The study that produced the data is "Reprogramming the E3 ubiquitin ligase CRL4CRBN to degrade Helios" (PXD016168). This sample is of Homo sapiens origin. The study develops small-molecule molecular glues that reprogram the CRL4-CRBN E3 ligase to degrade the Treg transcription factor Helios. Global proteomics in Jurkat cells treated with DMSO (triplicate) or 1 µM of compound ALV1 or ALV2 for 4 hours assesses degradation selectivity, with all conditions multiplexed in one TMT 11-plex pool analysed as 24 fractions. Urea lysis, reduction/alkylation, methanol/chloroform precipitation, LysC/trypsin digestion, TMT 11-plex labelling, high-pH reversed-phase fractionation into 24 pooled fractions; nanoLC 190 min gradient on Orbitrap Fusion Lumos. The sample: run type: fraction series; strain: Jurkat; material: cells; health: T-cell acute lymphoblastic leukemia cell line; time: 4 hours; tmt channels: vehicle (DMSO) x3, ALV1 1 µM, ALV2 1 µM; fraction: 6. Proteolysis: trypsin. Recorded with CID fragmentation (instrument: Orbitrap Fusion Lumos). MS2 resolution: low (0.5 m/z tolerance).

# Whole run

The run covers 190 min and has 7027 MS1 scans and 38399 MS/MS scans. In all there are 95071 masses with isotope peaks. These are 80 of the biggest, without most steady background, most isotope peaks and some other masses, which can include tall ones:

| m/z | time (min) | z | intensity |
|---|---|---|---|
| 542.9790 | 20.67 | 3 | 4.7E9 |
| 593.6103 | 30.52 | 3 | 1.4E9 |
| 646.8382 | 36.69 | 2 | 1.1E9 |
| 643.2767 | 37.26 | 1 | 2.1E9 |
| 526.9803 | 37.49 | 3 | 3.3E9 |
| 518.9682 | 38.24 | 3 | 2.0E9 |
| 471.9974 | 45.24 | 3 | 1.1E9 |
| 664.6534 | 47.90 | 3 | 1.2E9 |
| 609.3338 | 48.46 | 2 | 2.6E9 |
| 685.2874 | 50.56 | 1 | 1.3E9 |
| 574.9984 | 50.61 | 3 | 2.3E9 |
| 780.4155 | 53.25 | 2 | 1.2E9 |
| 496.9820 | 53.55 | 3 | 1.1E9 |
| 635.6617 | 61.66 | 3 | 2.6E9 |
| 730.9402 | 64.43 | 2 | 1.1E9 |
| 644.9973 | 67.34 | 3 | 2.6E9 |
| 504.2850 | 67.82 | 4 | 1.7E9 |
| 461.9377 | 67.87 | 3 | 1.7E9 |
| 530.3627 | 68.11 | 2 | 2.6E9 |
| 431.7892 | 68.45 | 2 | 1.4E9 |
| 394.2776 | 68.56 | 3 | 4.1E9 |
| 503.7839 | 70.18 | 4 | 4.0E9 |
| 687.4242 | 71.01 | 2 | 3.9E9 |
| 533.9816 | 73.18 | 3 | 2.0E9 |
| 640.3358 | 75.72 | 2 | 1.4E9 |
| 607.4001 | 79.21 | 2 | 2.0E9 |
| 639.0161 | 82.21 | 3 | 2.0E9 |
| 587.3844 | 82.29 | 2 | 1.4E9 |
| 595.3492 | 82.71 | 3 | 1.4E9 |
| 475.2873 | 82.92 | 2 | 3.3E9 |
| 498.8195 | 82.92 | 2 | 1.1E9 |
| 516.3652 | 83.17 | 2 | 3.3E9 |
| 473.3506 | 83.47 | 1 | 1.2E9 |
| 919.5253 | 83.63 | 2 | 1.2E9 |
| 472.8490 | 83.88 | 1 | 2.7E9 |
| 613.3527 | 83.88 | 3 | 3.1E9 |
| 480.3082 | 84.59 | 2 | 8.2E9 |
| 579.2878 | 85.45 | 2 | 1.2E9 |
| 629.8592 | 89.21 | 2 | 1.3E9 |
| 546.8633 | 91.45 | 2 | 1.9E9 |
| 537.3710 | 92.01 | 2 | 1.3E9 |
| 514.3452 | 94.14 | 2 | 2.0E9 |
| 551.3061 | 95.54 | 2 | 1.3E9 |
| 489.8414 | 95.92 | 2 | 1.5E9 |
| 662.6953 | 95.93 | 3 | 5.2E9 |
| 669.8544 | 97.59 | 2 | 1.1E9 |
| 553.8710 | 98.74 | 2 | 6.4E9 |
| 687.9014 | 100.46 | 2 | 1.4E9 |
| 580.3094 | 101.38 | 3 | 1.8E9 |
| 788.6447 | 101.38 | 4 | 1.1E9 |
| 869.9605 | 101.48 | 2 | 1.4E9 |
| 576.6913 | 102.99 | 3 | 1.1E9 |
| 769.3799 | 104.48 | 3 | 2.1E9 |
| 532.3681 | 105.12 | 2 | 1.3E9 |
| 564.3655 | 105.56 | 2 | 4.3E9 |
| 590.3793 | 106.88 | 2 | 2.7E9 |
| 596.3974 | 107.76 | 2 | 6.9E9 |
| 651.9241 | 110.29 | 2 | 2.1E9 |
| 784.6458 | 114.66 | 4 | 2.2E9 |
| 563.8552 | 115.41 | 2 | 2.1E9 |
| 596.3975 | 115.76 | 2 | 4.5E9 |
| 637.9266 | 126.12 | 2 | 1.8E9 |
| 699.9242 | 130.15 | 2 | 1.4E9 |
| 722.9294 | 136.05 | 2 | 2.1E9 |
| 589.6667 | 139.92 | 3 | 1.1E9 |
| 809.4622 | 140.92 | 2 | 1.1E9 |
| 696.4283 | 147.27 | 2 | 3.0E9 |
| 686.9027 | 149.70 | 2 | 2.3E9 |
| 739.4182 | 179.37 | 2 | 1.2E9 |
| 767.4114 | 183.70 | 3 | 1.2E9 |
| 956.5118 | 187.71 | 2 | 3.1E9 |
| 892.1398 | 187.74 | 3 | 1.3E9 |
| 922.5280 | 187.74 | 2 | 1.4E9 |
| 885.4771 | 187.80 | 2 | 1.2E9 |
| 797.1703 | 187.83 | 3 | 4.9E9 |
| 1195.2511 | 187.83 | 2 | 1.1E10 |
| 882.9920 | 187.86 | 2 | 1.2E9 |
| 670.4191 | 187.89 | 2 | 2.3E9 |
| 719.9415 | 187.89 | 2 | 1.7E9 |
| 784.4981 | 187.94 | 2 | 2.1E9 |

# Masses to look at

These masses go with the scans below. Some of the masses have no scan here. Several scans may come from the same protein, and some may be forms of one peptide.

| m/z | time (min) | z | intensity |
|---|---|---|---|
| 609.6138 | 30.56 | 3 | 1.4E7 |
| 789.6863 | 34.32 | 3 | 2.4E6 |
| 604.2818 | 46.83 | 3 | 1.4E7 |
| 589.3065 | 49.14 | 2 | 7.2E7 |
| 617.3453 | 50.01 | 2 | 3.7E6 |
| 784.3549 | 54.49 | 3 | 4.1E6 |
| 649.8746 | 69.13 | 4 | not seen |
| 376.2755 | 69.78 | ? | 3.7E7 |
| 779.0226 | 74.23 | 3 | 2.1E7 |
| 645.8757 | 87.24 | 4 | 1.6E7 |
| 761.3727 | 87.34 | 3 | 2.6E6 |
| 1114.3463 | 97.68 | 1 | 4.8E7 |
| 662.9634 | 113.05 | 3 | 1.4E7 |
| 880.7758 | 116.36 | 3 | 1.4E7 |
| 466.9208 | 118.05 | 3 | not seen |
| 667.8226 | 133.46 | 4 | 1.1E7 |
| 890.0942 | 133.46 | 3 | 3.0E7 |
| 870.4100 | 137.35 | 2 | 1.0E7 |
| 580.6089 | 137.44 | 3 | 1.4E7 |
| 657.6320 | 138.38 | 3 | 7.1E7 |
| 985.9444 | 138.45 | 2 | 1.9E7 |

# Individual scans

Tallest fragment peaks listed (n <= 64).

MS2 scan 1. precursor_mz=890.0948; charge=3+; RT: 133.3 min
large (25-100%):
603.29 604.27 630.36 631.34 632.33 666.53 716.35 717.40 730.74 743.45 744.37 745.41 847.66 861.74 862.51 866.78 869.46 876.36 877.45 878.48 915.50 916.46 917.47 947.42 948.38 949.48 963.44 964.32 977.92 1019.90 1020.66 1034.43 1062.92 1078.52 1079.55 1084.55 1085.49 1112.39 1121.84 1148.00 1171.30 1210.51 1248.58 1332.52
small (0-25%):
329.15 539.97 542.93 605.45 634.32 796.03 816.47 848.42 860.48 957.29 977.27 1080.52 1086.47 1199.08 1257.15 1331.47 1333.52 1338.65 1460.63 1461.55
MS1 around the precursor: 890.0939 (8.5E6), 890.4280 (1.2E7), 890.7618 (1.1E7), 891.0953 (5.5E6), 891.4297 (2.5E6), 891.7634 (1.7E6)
ID: [TMT6plex]-VVMALGDYMGASC[Carbamidomethyl]HAC[Carbamidomethyl]IGGTNVR
Match confidence: near certain, 99%
From: Eukaryotic initiation factor 4A-I (EIF4A1, P60842)
Peaks accounted for: 915.50: b7; 603.29: y6; 877.45: y16 2+; 947.42: y9; 963.44: y18 2+; 730.74: y14 2+; 876.36: y8; 630.36: b4; 1019.90: y19 2+; 604.27: y6 13C; 861.74: b14 2+; 1084.55: y10; 743.45: b5; 1248.58: b10-H2O; 716.35: y7; 666.53: y12 2+; 1085.49: y10 13C; 1078.52: b8; 977.27: b16 2+; 542.93: y10 2+; 539.97: b8 2+; 329.15: b1; 796.03: y15 2+; 1331.47: y12

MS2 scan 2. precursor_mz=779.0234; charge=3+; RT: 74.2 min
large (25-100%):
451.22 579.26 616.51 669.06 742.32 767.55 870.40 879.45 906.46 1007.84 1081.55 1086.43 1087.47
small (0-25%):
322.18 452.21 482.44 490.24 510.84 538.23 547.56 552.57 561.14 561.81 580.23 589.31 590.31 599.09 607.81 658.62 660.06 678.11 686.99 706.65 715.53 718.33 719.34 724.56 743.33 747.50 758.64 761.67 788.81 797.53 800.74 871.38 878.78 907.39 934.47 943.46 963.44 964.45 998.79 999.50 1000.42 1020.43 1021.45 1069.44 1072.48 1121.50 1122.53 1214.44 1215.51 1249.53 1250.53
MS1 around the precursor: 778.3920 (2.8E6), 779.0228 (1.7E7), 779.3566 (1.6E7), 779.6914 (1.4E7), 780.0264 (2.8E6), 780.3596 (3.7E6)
ID: [TMT6plex]-EMVEGMGGTQSEQYQEFR
Match confidence: near certain, 99%
From: Phosphatidylinositol 3-kinase catalytic subunit type 3 (PIK3C3, Q8NEB9)
Peaks accounted for: 1007.84: b16 2+; 669.06: b11 2+; 616.51: b10-H2O 2+; 906.46: b6; 451.22: y3; 579.26: y4; 1086.43: y8; 870.40: y6; 742.32: y5; 322.18: y2; 715.53: y12 2+; 907.39: b6 13C; 999.50: y7; 871.38: y6 13C; 878.78: b14 2+; 724.56: b12-H2O 2+; 589.31: b3; 718.33: b4; 607.81: y9 2+; 452.21: y3 13C; 580.23: y4 13C; 1020.43: b8; 1121.50: b9; 963.44: b7; 658.62: y10 2+; 1249.53: b10; 1021.45: b8 13C; 1122.53: b9 13C; 490.24: b2; 510.84: b8 2+; 964.45: b7 13C; 590.31: b3 13C; 686.99: y11 2+; 1214.44: y9; 1069.44: y8-NH3; 797.53: b13 2+

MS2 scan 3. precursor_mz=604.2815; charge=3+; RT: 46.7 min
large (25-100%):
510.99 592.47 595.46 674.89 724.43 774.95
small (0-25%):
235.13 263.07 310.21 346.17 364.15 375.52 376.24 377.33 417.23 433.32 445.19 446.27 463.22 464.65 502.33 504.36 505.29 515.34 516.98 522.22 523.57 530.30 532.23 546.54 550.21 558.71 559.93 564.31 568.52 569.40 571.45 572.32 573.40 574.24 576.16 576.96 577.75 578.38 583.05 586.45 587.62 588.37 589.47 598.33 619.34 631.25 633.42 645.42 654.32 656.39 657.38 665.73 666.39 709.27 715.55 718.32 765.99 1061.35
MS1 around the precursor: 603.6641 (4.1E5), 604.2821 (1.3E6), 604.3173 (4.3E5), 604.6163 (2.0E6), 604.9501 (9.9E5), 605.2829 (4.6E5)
ID: DFTVSAMHGDMDQK[TMT6plex]
Match confidence: near certain, 99%
From: Eukaryotic initiation factor 4A-I (EIF4A1, P60842)
Peaks accounted for: 674.89: y10 2+; 774.95: y12 2+; 724.43: y11 2+; 376.24: y1; 445.19: b8 2+ or b4-H2O; 598.33: p-H2O 3+; 631.25: y9 2+; 504.36: y2; 235.13: a2; 364.15: b3; 516.98: y12 3+; 718.32: b13 2+; 263.07: b2; 765.99: y12-H2O 2+; 346.17: b3-H2O; 619.34: y3; 463.22: b4; 654.32: b12 2+; 1061.35: b10; 505.29: y2 13C; 530.30: y7 2+; 532.23: b5-H2O; 550.21: b5; 377.33: y1 13C

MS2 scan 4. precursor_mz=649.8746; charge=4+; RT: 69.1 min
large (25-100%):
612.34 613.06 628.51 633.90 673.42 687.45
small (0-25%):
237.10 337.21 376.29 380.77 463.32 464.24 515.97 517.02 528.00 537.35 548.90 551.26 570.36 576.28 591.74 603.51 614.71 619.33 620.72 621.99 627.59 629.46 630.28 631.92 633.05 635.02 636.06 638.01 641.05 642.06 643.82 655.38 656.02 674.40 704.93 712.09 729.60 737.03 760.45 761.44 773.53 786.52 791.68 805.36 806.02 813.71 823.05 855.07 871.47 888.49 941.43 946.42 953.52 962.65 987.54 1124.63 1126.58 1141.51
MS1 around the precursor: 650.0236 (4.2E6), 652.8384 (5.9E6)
ID: [TMT6plex]-M[Oxidation]LNAK[TMT6plex]PEDVHVQSPLSK[TMT6plex]
Match confidence: near certain, 99%
From: Sentrin-specific protease 7 (SENP7, Q9BQF6)
Peaks accounted for: 687.45: b8 2+; 612.34: y9 2+; 673.42: y4; 537.35: b10 3+; 655.38: y4-H2O; 760.45: y5; 570.36: b11 3+; 805.36: b10 2+; 642.06: b13 3+; 737.03: b9 2+; 888.49: y6; 376.29: y1; 855.07: b11 2+; 463.32: y2; 1124.63: y8; 962.65: b13 2+; 674.40: y4 13C; 987.54: y7; 761.44: y5 13C; 871.47: y6-NH3

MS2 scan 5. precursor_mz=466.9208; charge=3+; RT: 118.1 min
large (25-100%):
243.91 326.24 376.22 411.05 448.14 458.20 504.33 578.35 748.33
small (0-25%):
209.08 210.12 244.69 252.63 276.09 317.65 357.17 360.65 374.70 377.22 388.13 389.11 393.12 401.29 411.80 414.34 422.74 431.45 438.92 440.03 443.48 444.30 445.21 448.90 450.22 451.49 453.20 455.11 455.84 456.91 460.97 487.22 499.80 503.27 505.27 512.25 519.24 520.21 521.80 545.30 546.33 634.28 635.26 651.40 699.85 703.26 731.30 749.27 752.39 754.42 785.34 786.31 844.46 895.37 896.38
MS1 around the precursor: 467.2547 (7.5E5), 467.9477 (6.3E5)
ID: DQIYDIFQK[TMT6plex]
Match confidence: near certain, 99%
From: Eukaryotic initiation factor 4A-I (EIF4A1, P60842)
Peaks accounted for: 748.33: b6; 504.33: y2; 376.22: y1; 326.24: y3 2+; 448.14: b7 2+; 578.35: y7 2+; 252.63: y2 2+; 895.37: b7; 512.25: b8 2+; 749.27: b6 13C; 521.80: y6 2+; 460.97: p-H2O 3+; 635.26: b5; 377.22: y1 13C; 505.27: y2 13C; 520.21: b4; 357.17: b3; 731.30: b6-NH3; 896.38: b7 13C; 651.40: y3

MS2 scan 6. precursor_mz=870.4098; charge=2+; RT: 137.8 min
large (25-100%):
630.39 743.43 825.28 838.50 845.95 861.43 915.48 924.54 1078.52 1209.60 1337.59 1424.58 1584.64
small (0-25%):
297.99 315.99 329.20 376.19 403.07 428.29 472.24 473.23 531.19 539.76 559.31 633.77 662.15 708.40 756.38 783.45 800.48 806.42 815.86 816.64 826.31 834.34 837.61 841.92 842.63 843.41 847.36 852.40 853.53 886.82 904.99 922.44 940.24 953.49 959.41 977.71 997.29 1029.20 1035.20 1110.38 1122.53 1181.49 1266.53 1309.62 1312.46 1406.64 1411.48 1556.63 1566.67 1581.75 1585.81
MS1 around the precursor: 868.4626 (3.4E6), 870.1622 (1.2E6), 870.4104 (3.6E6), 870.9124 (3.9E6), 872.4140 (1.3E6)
Compared with scan 1, this peptide measures about 928.46 Da lighter. Recurring here: scan 1's b1, b4, b5, b7 and b8. Shifted by that mass: scan 1's y12 to 403.07 (y3 here).
ID: [TMT6plex]-VVMALGDYMGASC[Carbamidomethyl]H
Match confidence: near certain, 99%
From: Eukaryotic initiation factor 4A-I (EIF4A1, P60842)
Peaks accounted for: 915.48: b7; 825.28: y7; 1209.60: b9; 1337.59: b11; 1078.52: b8; 861.43: p-H2O 2+; 1424.58: b12; 1584.64: b13; 743.43: b5; 630.39: b4; 531.19: y5; 1266.53: b10; 428.29: b2; 1411.48: y13; 559.31: b3; 1566.67: b13-H2O; 997.29: y9; 1312.46: y12; 1110.38: y10; 403.07: y3; 329.20: b1; 1181.49: y11; 662.15: y6; 1406.64: b12-H2O; 800.48: b6; 1585.81: b13 13C; 315.99: y2; 783.45: b6-NH3; 1556.63: a13; 297.99: y2-H2O; 1309.62: a11; 826.31: y7 13C; 940.24: y8

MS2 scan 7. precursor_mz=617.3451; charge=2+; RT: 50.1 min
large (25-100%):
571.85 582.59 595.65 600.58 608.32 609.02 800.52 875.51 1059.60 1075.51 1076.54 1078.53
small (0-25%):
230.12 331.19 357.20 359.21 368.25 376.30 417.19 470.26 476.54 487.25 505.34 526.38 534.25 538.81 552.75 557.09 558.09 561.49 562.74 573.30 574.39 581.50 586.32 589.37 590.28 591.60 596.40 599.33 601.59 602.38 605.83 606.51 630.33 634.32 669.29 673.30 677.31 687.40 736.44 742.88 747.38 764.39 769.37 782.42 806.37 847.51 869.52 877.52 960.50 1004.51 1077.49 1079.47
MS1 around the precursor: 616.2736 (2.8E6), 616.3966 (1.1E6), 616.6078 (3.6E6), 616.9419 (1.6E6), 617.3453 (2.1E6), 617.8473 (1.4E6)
ID: [TMT6plex]-EQLSIC[Carbamidomethyl]VR
Match confidence: near certain, 99%
From: Zinc finger MYM-type protein 1 (ZMYM1, Q5SVZ6)
Peaks accounted for: 875.51: y7; 608.32: p-H2O 2+; 800.52: b5; 1059.60: b7; 687.40: b4; 960.50: b6; 359.21: b1; 470.26: b2-NH3; 747.38: y6; 487.25: b2; 634.32: y5; 417.19: y3-NH3; 782.42: b5-H2O; 331.19: a1

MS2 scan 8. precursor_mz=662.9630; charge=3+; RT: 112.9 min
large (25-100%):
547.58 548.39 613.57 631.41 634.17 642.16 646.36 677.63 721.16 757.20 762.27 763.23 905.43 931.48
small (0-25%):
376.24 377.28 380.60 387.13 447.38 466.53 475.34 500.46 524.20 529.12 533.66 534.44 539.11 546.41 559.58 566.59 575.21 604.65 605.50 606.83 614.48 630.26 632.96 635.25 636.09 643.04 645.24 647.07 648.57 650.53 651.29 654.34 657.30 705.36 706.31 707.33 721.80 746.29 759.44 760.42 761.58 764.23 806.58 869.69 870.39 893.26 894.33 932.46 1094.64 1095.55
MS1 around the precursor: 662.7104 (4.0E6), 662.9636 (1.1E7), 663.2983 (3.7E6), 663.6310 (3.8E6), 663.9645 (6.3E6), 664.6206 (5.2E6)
ID: [TMT6plex]-VVM[Oxidation]ALGDYMGASC[Carbamidomethyl]HAC[Carbamidomethyl]
Match confidence: near certain, 99%
From: Eukaryotic initiation factor 4A-I (EIF4A1, P60842)
Peaks accounted for: 642.16: b10 2+; 547.58: b8 2+; 762.27: y7; 613.57: b9 2+; 763.23: y7 13C; 634.17: y5; 721.16: b12 2+; 931.48: b7; 646.36: b4; 677.63: b11 2+; 893.26: y8; 1094.64: b8; 869.69: b14 2+; 705.36: y6; 447.38: y8 2+; 759.44: b5; 1095.55: b8 13C; 632.96: b10-H2O 2+; 529.12: y4-H2O or y9 2+; 387.13: y3

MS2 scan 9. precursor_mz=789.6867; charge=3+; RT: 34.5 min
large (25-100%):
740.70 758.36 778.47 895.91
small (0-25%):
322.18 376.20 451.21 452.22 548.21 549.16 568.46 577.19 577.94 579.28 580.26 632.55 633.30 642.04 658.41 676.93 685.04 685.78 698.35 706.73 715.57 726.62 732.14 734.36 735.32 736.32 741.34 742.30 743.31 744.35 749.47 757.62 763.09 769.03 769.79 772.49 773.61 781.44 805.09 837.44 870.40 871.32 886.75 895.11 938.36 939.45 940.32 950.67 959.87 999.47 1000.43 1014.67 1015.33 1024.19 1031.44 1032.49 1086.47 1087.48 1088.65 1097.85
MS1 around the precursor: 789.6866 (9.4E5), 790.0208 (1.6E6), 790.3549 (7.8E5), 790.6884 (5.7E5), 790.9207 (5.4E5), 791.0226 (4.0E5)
Against scan 2, the neutral mass is about 31.99 Da heavier. Shared peaks include that scan's y2, y3, y4, y6, y7, y8, y10 2+ and y12 2+. Moved by the same mass, divided by the ion's charge: scan 2's b6 to 938.36, b11 2+ to 685.04, b14 2+ to 895.11.
ID: [TMT6plex]-EM[Oxidation]VEGM[Oxidation]GGTQSEQYQEFR
Match confidence: very likely, 90%
From: Phosphatidylinositol 3-kinase catalytic subunit type 3 (PIK3C3, Q8NEB9)
Peaks accounted for: 740.70: b12-H2O 2+; 632.55: b10-H2O 2+; 579.28: y4; 451.21: y3; 685.04: b11 2+; 1086.47: y8; 895.11: b14 2+; 870.40: y6; 734.36: b4; 322.18: y2; 749.47: b12 2+; 580.26: y4 13C; 938.36: b6; 452.22: y3 13C; 715.57: y12 2+; 999.47: y7; 658.41: y10 2+

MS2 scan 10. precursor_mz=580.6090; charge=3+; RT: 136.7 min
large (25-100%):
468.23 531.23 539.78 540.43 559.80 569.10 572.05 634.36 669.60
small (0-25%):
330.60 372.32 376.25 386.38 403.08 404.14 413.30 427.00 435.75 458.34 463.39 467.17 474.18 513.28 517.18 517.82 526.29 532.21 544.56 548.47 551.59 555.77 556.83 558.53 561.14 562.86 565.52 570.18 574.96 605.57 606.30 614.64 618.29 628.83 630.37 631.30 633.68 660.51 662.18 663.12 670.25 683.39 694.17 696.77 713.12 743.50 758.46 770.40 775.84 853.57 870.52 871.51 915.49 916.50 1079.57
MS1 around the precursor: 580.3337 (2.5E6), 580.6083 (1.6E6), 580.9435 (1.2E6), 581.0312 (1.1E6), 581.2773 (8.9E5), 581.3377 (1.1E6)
Same neutral mass as scan 6, in a different charge state. Shared peaks include that scan's b4, b5, b7, y3 and y6.
ID: [TMT6plex]-VVMALGDYMGASC[Carbamidomethyl]H
Match confidence: near certain, 99%
From: Eukaryotic initiation factor 4A-I (EIF4A1, P60842)
Peaks accounted for: 531.23: y5 or a3; 669.60: b11 2+; 539.78: b8 2+; 605.57: b9 2+; 662.18: y6; 403.08: y3; 915.49: b7; 660.51: b11-H2O 2+; 555.77: y10 2+; 630.37: b4; 713.12: b12 2+; 474.18: y4; 743.50: b5; 458.34: b7 2+; 413.30: y7 2+

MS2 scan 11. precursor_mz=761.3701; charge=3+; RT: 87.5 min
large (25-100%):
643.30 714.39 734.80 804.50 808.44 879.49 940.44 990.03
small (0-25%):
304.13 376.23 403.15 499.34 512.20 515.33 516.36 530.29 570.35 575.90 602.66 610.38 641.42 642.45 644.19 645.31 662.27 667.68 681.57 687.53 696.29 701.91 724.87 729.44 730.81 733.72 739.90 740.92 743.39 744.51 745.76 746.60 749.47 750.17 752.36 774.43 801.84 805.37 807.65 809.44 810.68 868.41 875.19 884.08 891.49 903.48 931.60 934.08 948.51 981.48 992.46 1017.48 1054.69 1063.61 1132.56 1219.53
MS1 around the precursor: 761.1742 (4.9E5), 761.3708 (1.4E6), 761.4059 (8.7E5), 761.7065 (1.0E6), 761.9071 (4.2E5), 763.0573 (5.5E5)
ID: [TMT6plex]-GLVAAYSGDSDNEEELVER
Match confidence: near certain, 99%
From: RNA-binding protein 5 (RBM5, P52756)
Peaks accounted for: 990.03: b17 2+; 804.50: b6; 940.44: b16 2+; 641.42: b5; 884.08: b15 2+; 403.15: y3; 304.13: y2; 739.90: y13 2+; 516.36: y4; 774.43: y6; 745.76: b13-H2O 2+; 575.90: b10 2+; 891.49: b7; 499.34: b3; 570.35: b4; 645.31: y5; 1063.61: b9; 696.29: y12 2+; 730.81: y13-H2O 2+; 1054.69: b18 2+; 1017.48: y8; 805.37: b6 13C; 610.38: y10 2+; 948.51: b8; 903.48: y7; 1219.53: y10; 642.45: b5 13C

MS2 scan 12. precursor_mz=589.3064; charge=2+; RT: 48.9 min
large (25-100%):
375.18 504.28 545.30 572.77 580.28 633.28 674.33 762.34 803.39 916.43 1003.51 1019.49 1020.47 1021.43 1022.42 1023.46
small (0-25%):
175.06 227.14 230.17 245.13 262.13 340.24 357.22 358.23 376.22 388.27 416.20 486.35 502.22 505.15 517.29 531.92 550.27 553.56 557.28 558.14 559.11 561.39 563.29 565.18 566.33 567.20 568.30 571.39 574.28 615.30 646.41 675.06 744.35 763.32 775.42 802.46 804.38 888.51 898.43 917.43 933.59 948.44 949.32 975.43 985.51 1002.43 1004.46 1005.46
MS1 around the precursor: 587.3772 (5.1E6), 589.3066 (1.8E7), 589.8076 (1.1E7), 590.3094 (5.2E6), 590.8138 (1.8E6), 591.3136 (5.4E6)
ID: [TMT6plex]-WEEELSR
Match confidence: near certain, 99%
From: Intercellular adhesion molecule 3 (ICAM3, P32942)
Peaks accounted for: 803.39: b4; 674.33: b3; 580.28: p-H2O 2+; 916.43: b5; 375.18: y3; 504.28: y4; 1003.51: b6; 545.30: b2; 633.28: y5; 762.34: y6; 416.20: b1; 775.42: a4; 245.13: y2-NH3; 388.27: a1; 985.51: b6-H2O; 175.06: y1; 646.41: a3; 517.29: a2; 744.35: y6-H2O; 358.23: y3-NH3; 615.30: y5-H2O; 486.35: y4-H2O; 888.51: a5; 804.38: b4 13C; 898.43: b5-H2O; 262.13: y2; 376.22: y3 13C; 917.43: b5 13C; 357.22: y3-H2O; 505.15: y4 13C; 763.32: y6 13C; 1004.46: b6 13C

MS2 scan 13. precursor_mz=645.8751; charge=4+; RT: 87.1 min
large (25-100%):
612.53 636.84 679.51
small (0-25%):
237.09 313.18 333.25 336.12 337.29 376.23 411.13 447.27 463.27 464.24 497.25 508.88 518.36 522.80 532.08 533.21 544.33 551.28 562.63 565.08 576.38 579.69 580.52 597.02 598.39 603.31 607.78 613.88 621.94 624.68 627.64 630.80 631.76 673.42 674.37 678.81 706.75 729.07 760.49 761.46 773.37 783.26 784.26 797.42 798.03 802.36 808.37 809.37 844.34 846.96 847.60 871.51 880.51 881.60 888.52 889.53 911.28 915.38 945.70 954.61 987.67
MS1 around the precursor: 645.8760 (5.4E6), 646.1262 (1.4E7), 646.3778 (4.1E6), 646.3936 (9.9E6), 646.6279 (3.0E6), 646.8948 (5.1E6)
Against scan 4, this peptide measures about 16.00 Da lighter. The peaks in common include that scan's y1, y2, y4, y5, y6, y7 and y9 2+. Shifted by that mass, divided by the ion's charge: scan 4's b8 2+ to 679.51, b9 2+ to 729.07, b10 2+ to 797.42, b10 3+ to 532.08, b11 2+ to 846.96.
ID: [TMT6plex]-MLNAK[TMT6plex]PEDVHVQSPLSK[TMT6plex]
Match confidence: near certain, 99%
From: Sentrin-specific protease 7 (SENP7, Q9BQF6)
Peaks accounted for: 679.51: b8 2+; 612.53: y9 2+; 636.84: b13 3+; 607.78: b12 3+; 673.42: y4; 532.08: b10 3+; 729.07: b9 2+; 760.49: y5; 376.23: y1; 565.08: b11 3+; 797.42: b10 2+; 888.52: y6; 463.27: y2; 846.96: b11 2+; 987.67: y7; 674.37: y4 13C; 871.51: y6-NH3; 761.46: y5 13C; 576.38: y3; 954.61: b13 2+; 464.24: y2 13C; 889.53: y6 13C

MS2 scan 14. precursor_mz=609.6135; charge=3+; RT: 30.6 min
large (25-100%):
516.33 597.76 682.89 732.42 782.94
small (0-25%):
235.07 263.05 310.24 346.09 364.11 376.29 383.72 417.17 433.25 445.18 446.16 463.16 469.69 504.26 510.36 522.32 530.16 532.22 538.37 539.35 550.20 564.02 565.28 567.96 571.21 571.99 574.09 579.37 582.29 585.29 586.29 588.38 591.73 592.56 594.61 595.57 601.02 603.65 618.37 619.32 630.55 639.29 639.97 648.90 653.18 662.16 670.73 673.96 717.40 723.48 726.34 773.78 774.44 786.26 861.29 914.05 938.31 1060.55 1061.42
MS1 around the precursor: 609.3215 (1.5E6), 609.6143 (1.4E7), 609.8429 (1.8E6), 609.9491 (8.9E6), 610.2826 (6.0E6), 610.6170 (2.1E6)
Compared with scan 3, the neutral mass is about 16.00 Da heavier. Recurring here: scan 3's b2, b3, b4, b5, b10, y1, y2 and y3. Shifted by that mass, divided by the ion's charge: scan 3's b12 2+ to 662.16, b13 2+ to 726.34, y7 2+ to 538.37, y9 2+ to 639.29, y10 2+ to 682.89.
ID: DFTVSAMHGDM[Oxidation]DQK[TMT6plex]
Match confidence: very likely, 95%
From: Eukaryotic initiation factor 4A-I (EIF4A1, P60842)
Peaks accounted for: 682.89: y10 2+; 782.94: y12 2+; 516.33: y12-H2O 3+; 732.42: y11 2+; 445.18: b8 2+ or b4-H2O; 522.32: b10-H2O 2+ or y12 3+; 639.29: y9 2+; 376.29: y1; 364.11: b3; 673.96: y10-H2O 2+; 726.34: b13 2+; 235.07: a2; 346.09: b3-H2O; 538.37: y7 2+; 504.26: y2; 263.05: b2; 463.16: b4; 619.32: y3; 550.20: b5; 532.22: b5-H2O; 662.16: b12 2+; 1061.42: b10; 469.69: y6 2+

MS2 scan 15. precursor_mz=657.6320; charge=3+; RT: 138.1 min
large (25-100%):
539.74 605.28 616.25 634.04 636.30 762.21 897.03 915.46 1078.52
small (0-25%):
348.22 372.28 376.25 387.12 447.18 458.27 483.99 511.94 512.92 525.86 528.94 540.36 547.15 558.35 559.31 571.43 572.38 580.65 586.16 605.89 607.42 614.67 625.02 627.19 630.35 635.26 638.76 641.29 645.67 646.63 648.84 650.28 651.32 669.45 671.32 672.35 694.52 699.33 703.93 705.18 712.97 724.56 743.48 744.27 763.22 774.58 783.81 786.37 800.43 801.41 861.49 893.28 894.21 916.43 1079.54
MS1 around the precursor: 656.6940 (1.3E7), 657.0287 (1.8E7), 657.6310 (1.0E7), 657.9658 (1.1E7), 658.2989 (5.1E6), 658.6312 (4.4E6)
Relative to scan 8, the neutral mass is about 15.99 Da lighter. Recurring here: that scan's y3, y6, y7, y8 and y8 2+. Moved by the same mass, divided by the ion's charge: scan 8's b4 to 630.35, b5 to 743.48, b7 to 915.46, b8 to 1078.52, b8 2+ to 539.74.
ID: [TMT6plex]-VVMALGDYMGASC[Carbamidomethyl]HAC[Carbamidomethyl]
Match confidence: near certain, 99%
From: Eukaryotic initiation factor 4A-I (EIF4A1, P60842)
Peaks accounted for: 634.04: b10 2+ or y5; 762.21: y7; 897.03: b15 2+; 539.74: b8 2+; 915.46: b7; 605.28: b9 2+; 1078.52: b8; 893.28: y8; 712.97: b12 2+; 669.45: b11 2+; 547.15: y4; 586.16: y10 2+; 705.18: y6; 630.35: b4; 861.49: b14 2+; 528.94: y9 2+; 743.48: b5; 763.22: y7 13C; 447.18: y8 2+; 387.12: y3; 916.43: b7 13C; 800.43: b6; 1079.54: b8 13C; 671.32: y12 2+; 783.81: b13-H2O 2+; 703.93: b12-H2O 2+; 894.21: y8 13C; 801.41: b6 13C; 614.67: y11 2+

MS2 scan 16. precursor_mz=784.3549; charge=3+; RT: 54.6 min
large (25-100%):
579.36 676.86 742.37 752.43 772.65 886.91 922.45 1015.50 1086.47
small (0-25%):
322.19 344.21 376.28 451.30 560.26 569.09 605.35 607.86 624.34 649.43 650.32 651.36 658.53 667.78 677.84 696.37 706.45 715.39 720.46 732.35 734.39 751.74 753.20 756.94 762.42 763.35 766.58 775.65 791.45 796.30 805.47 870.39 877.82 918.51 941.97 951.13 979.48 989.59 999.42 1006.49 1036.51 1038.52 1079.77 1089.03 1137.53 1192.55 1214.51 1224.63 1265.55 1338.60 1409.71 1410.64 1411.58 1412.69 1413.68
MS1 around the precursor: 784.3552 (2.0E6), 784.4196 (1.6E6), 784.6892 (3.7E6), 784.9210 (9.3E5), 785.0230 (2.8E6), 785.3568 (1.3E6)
Compared with scan 9, the neutral mass is about 16.00 Da lighter. Recurring here: scan 9's y2, y3, y4, y6, y7, y8, y10 2+ and y12 2+. Moved by the same mass, divided by the ion's charge: scan 9's b6 to 922.45, b11 2+ to 676.86, b14 2+ to 886.91.
ID: [TMT6plex]-EM[Oxidation]VEGMGGTQSEQYQEFR
Match confidence: near certain, 98%
From: Phosphatidylinositol 3-kinase catalytic subunit type 3 (PIK3C3, Q8NEB9)
Peaks accounted for: 886.91: b14 2+; 1015.50: b16 2+; 1086.47: y8; 922.45: b6; 579.36: y4; 742.37: y5; 676.86: b11 2+; 624.34: b10-H2O 2+; 451.30: y3; 870.39: y6; 1089.03: b17 2+; 999.42: y7; 951.13: b15 2+; 979.48: b7; 734.39: b4; 322.19: y2; 1006.49: b16-H2O 2+; 667.78: b11-H2O 2+; 560.26: b9-H2O 2+; 706.45: y12-H2O 2+ or a4; 732.35: b12-H2O 2+; 1265.55: b10; 1137.53: b9; 791.45: b5; 941.97: b15-H2O 2+; 1036.51: b8; 877.82: b14-H2O 2+; 1214.51: y9; 658.53: y10 2+; 715.39: y12 2+; 796.30: b13-H2O 2+; 605.35: b3; 805.47: b13 2+; 607.86: y9 2+; 649.43: y10-H2O 2+

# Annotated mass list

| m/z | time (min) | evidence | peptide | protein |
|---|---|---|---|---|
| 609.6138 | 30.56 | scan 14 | DFTVSAMHGDM[Oxidation]DQK[TMT6plex] | EIF4A1 |
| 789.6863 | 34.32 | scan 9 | [TMT6plex]-EM[Oxidation]VEGM[Oxidation]GGTQSEQYQEFR | PIK3C3 |
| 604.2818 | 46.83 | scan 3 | DFTVSAMHGDMDQK[TMT6plex] | EIF4A1 |
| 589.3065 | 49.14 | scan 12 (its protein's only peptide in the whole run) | [TMT6plex]-WEEELSR | ICAM3 (rests on one peptide) |
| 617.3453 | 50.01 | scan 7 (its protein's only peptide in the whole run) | [TMT6plex]-EQLSIC[Carbamidomethyl]VR | ZMYM1 (rests on one peptide) |
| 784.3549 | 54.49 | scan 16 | [TMT6plex]-EM[Oxidation]VEGMGGTQSEQYQEFR | PIK3C3 |
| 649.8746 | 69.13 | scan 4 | [TMT6plex]-M[Oxidation]LNAK[TMT6plex]PEDVHVQSPLSK[TMT6plex] | SENP7 |
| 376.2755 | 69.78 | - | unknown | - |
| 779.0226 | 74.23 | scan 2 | [TMT6plex]-EMVEGMGGTQSEQYQEFR | PIK3C3 |
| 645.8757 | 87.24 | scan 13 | [TMT6plex]-MLNAK[TMT6plex]PEDVHVQSPLSK[TMT6plex] | SENP7 |
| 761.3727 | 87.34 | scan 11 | [TMT6plex]-GLVAAYSGDSDNEEELVER | RBM5 |
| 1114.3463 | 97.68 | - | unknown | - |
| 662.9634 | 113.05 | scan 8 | [TMT6plex]-VVM[Oxidation]ALGDYMGASC[Carbamidomethyl]HAC[Carbamidomethyl] | EIF4A1 |
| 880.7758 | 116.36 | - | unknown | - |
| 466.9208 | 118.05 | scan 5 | DQIYDIFQK[TMT6plex] | EIF4A1 |
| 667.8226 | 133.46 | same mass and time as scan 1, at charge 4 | [TMT6plex]-VVMALGDYMGASC[Carbamidomethyl]HAC[Carbamidomethyl]IGGTNVR | EIF4A1 |
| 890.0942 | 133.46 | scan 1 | [TMT6plex]-VVMALGDYMGASC[Carbamidomethyl]HAC[Carbamidomethyl]IGGTNVR | EIF4A1 |
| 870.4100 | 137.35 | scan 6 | [TMT6plex]-VVMALGDYMGASC[Carbamidomethyl]H | EIF4A1 |
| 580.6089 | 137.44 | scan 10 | [TMT6plex]-VVMALGDYMGASC[Carbamidomethyl]H | EIF4A1 |
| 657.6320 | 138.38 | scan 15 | [TMT6plex]-VVMALGDYMGASC[Carbamidomethyl]HAC[Carbamidomethyl] | EIF4A1 |
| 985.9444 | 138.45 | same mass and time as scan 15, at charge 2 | [TMT6plex]-VVMALGDYMGASC[Carbamidomethyl]HAC[Carbamidomethyl] | EIF4A1 |

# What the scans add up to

- Scans 1, 3, 5, 6, 8, 10, 14 and 15: 5 peptides of Eukaryotic initiation factor 4A-I (EIF4A1, P60842). These scans cover residues 119-141, 194-202 and 296-309 of its 406 residues.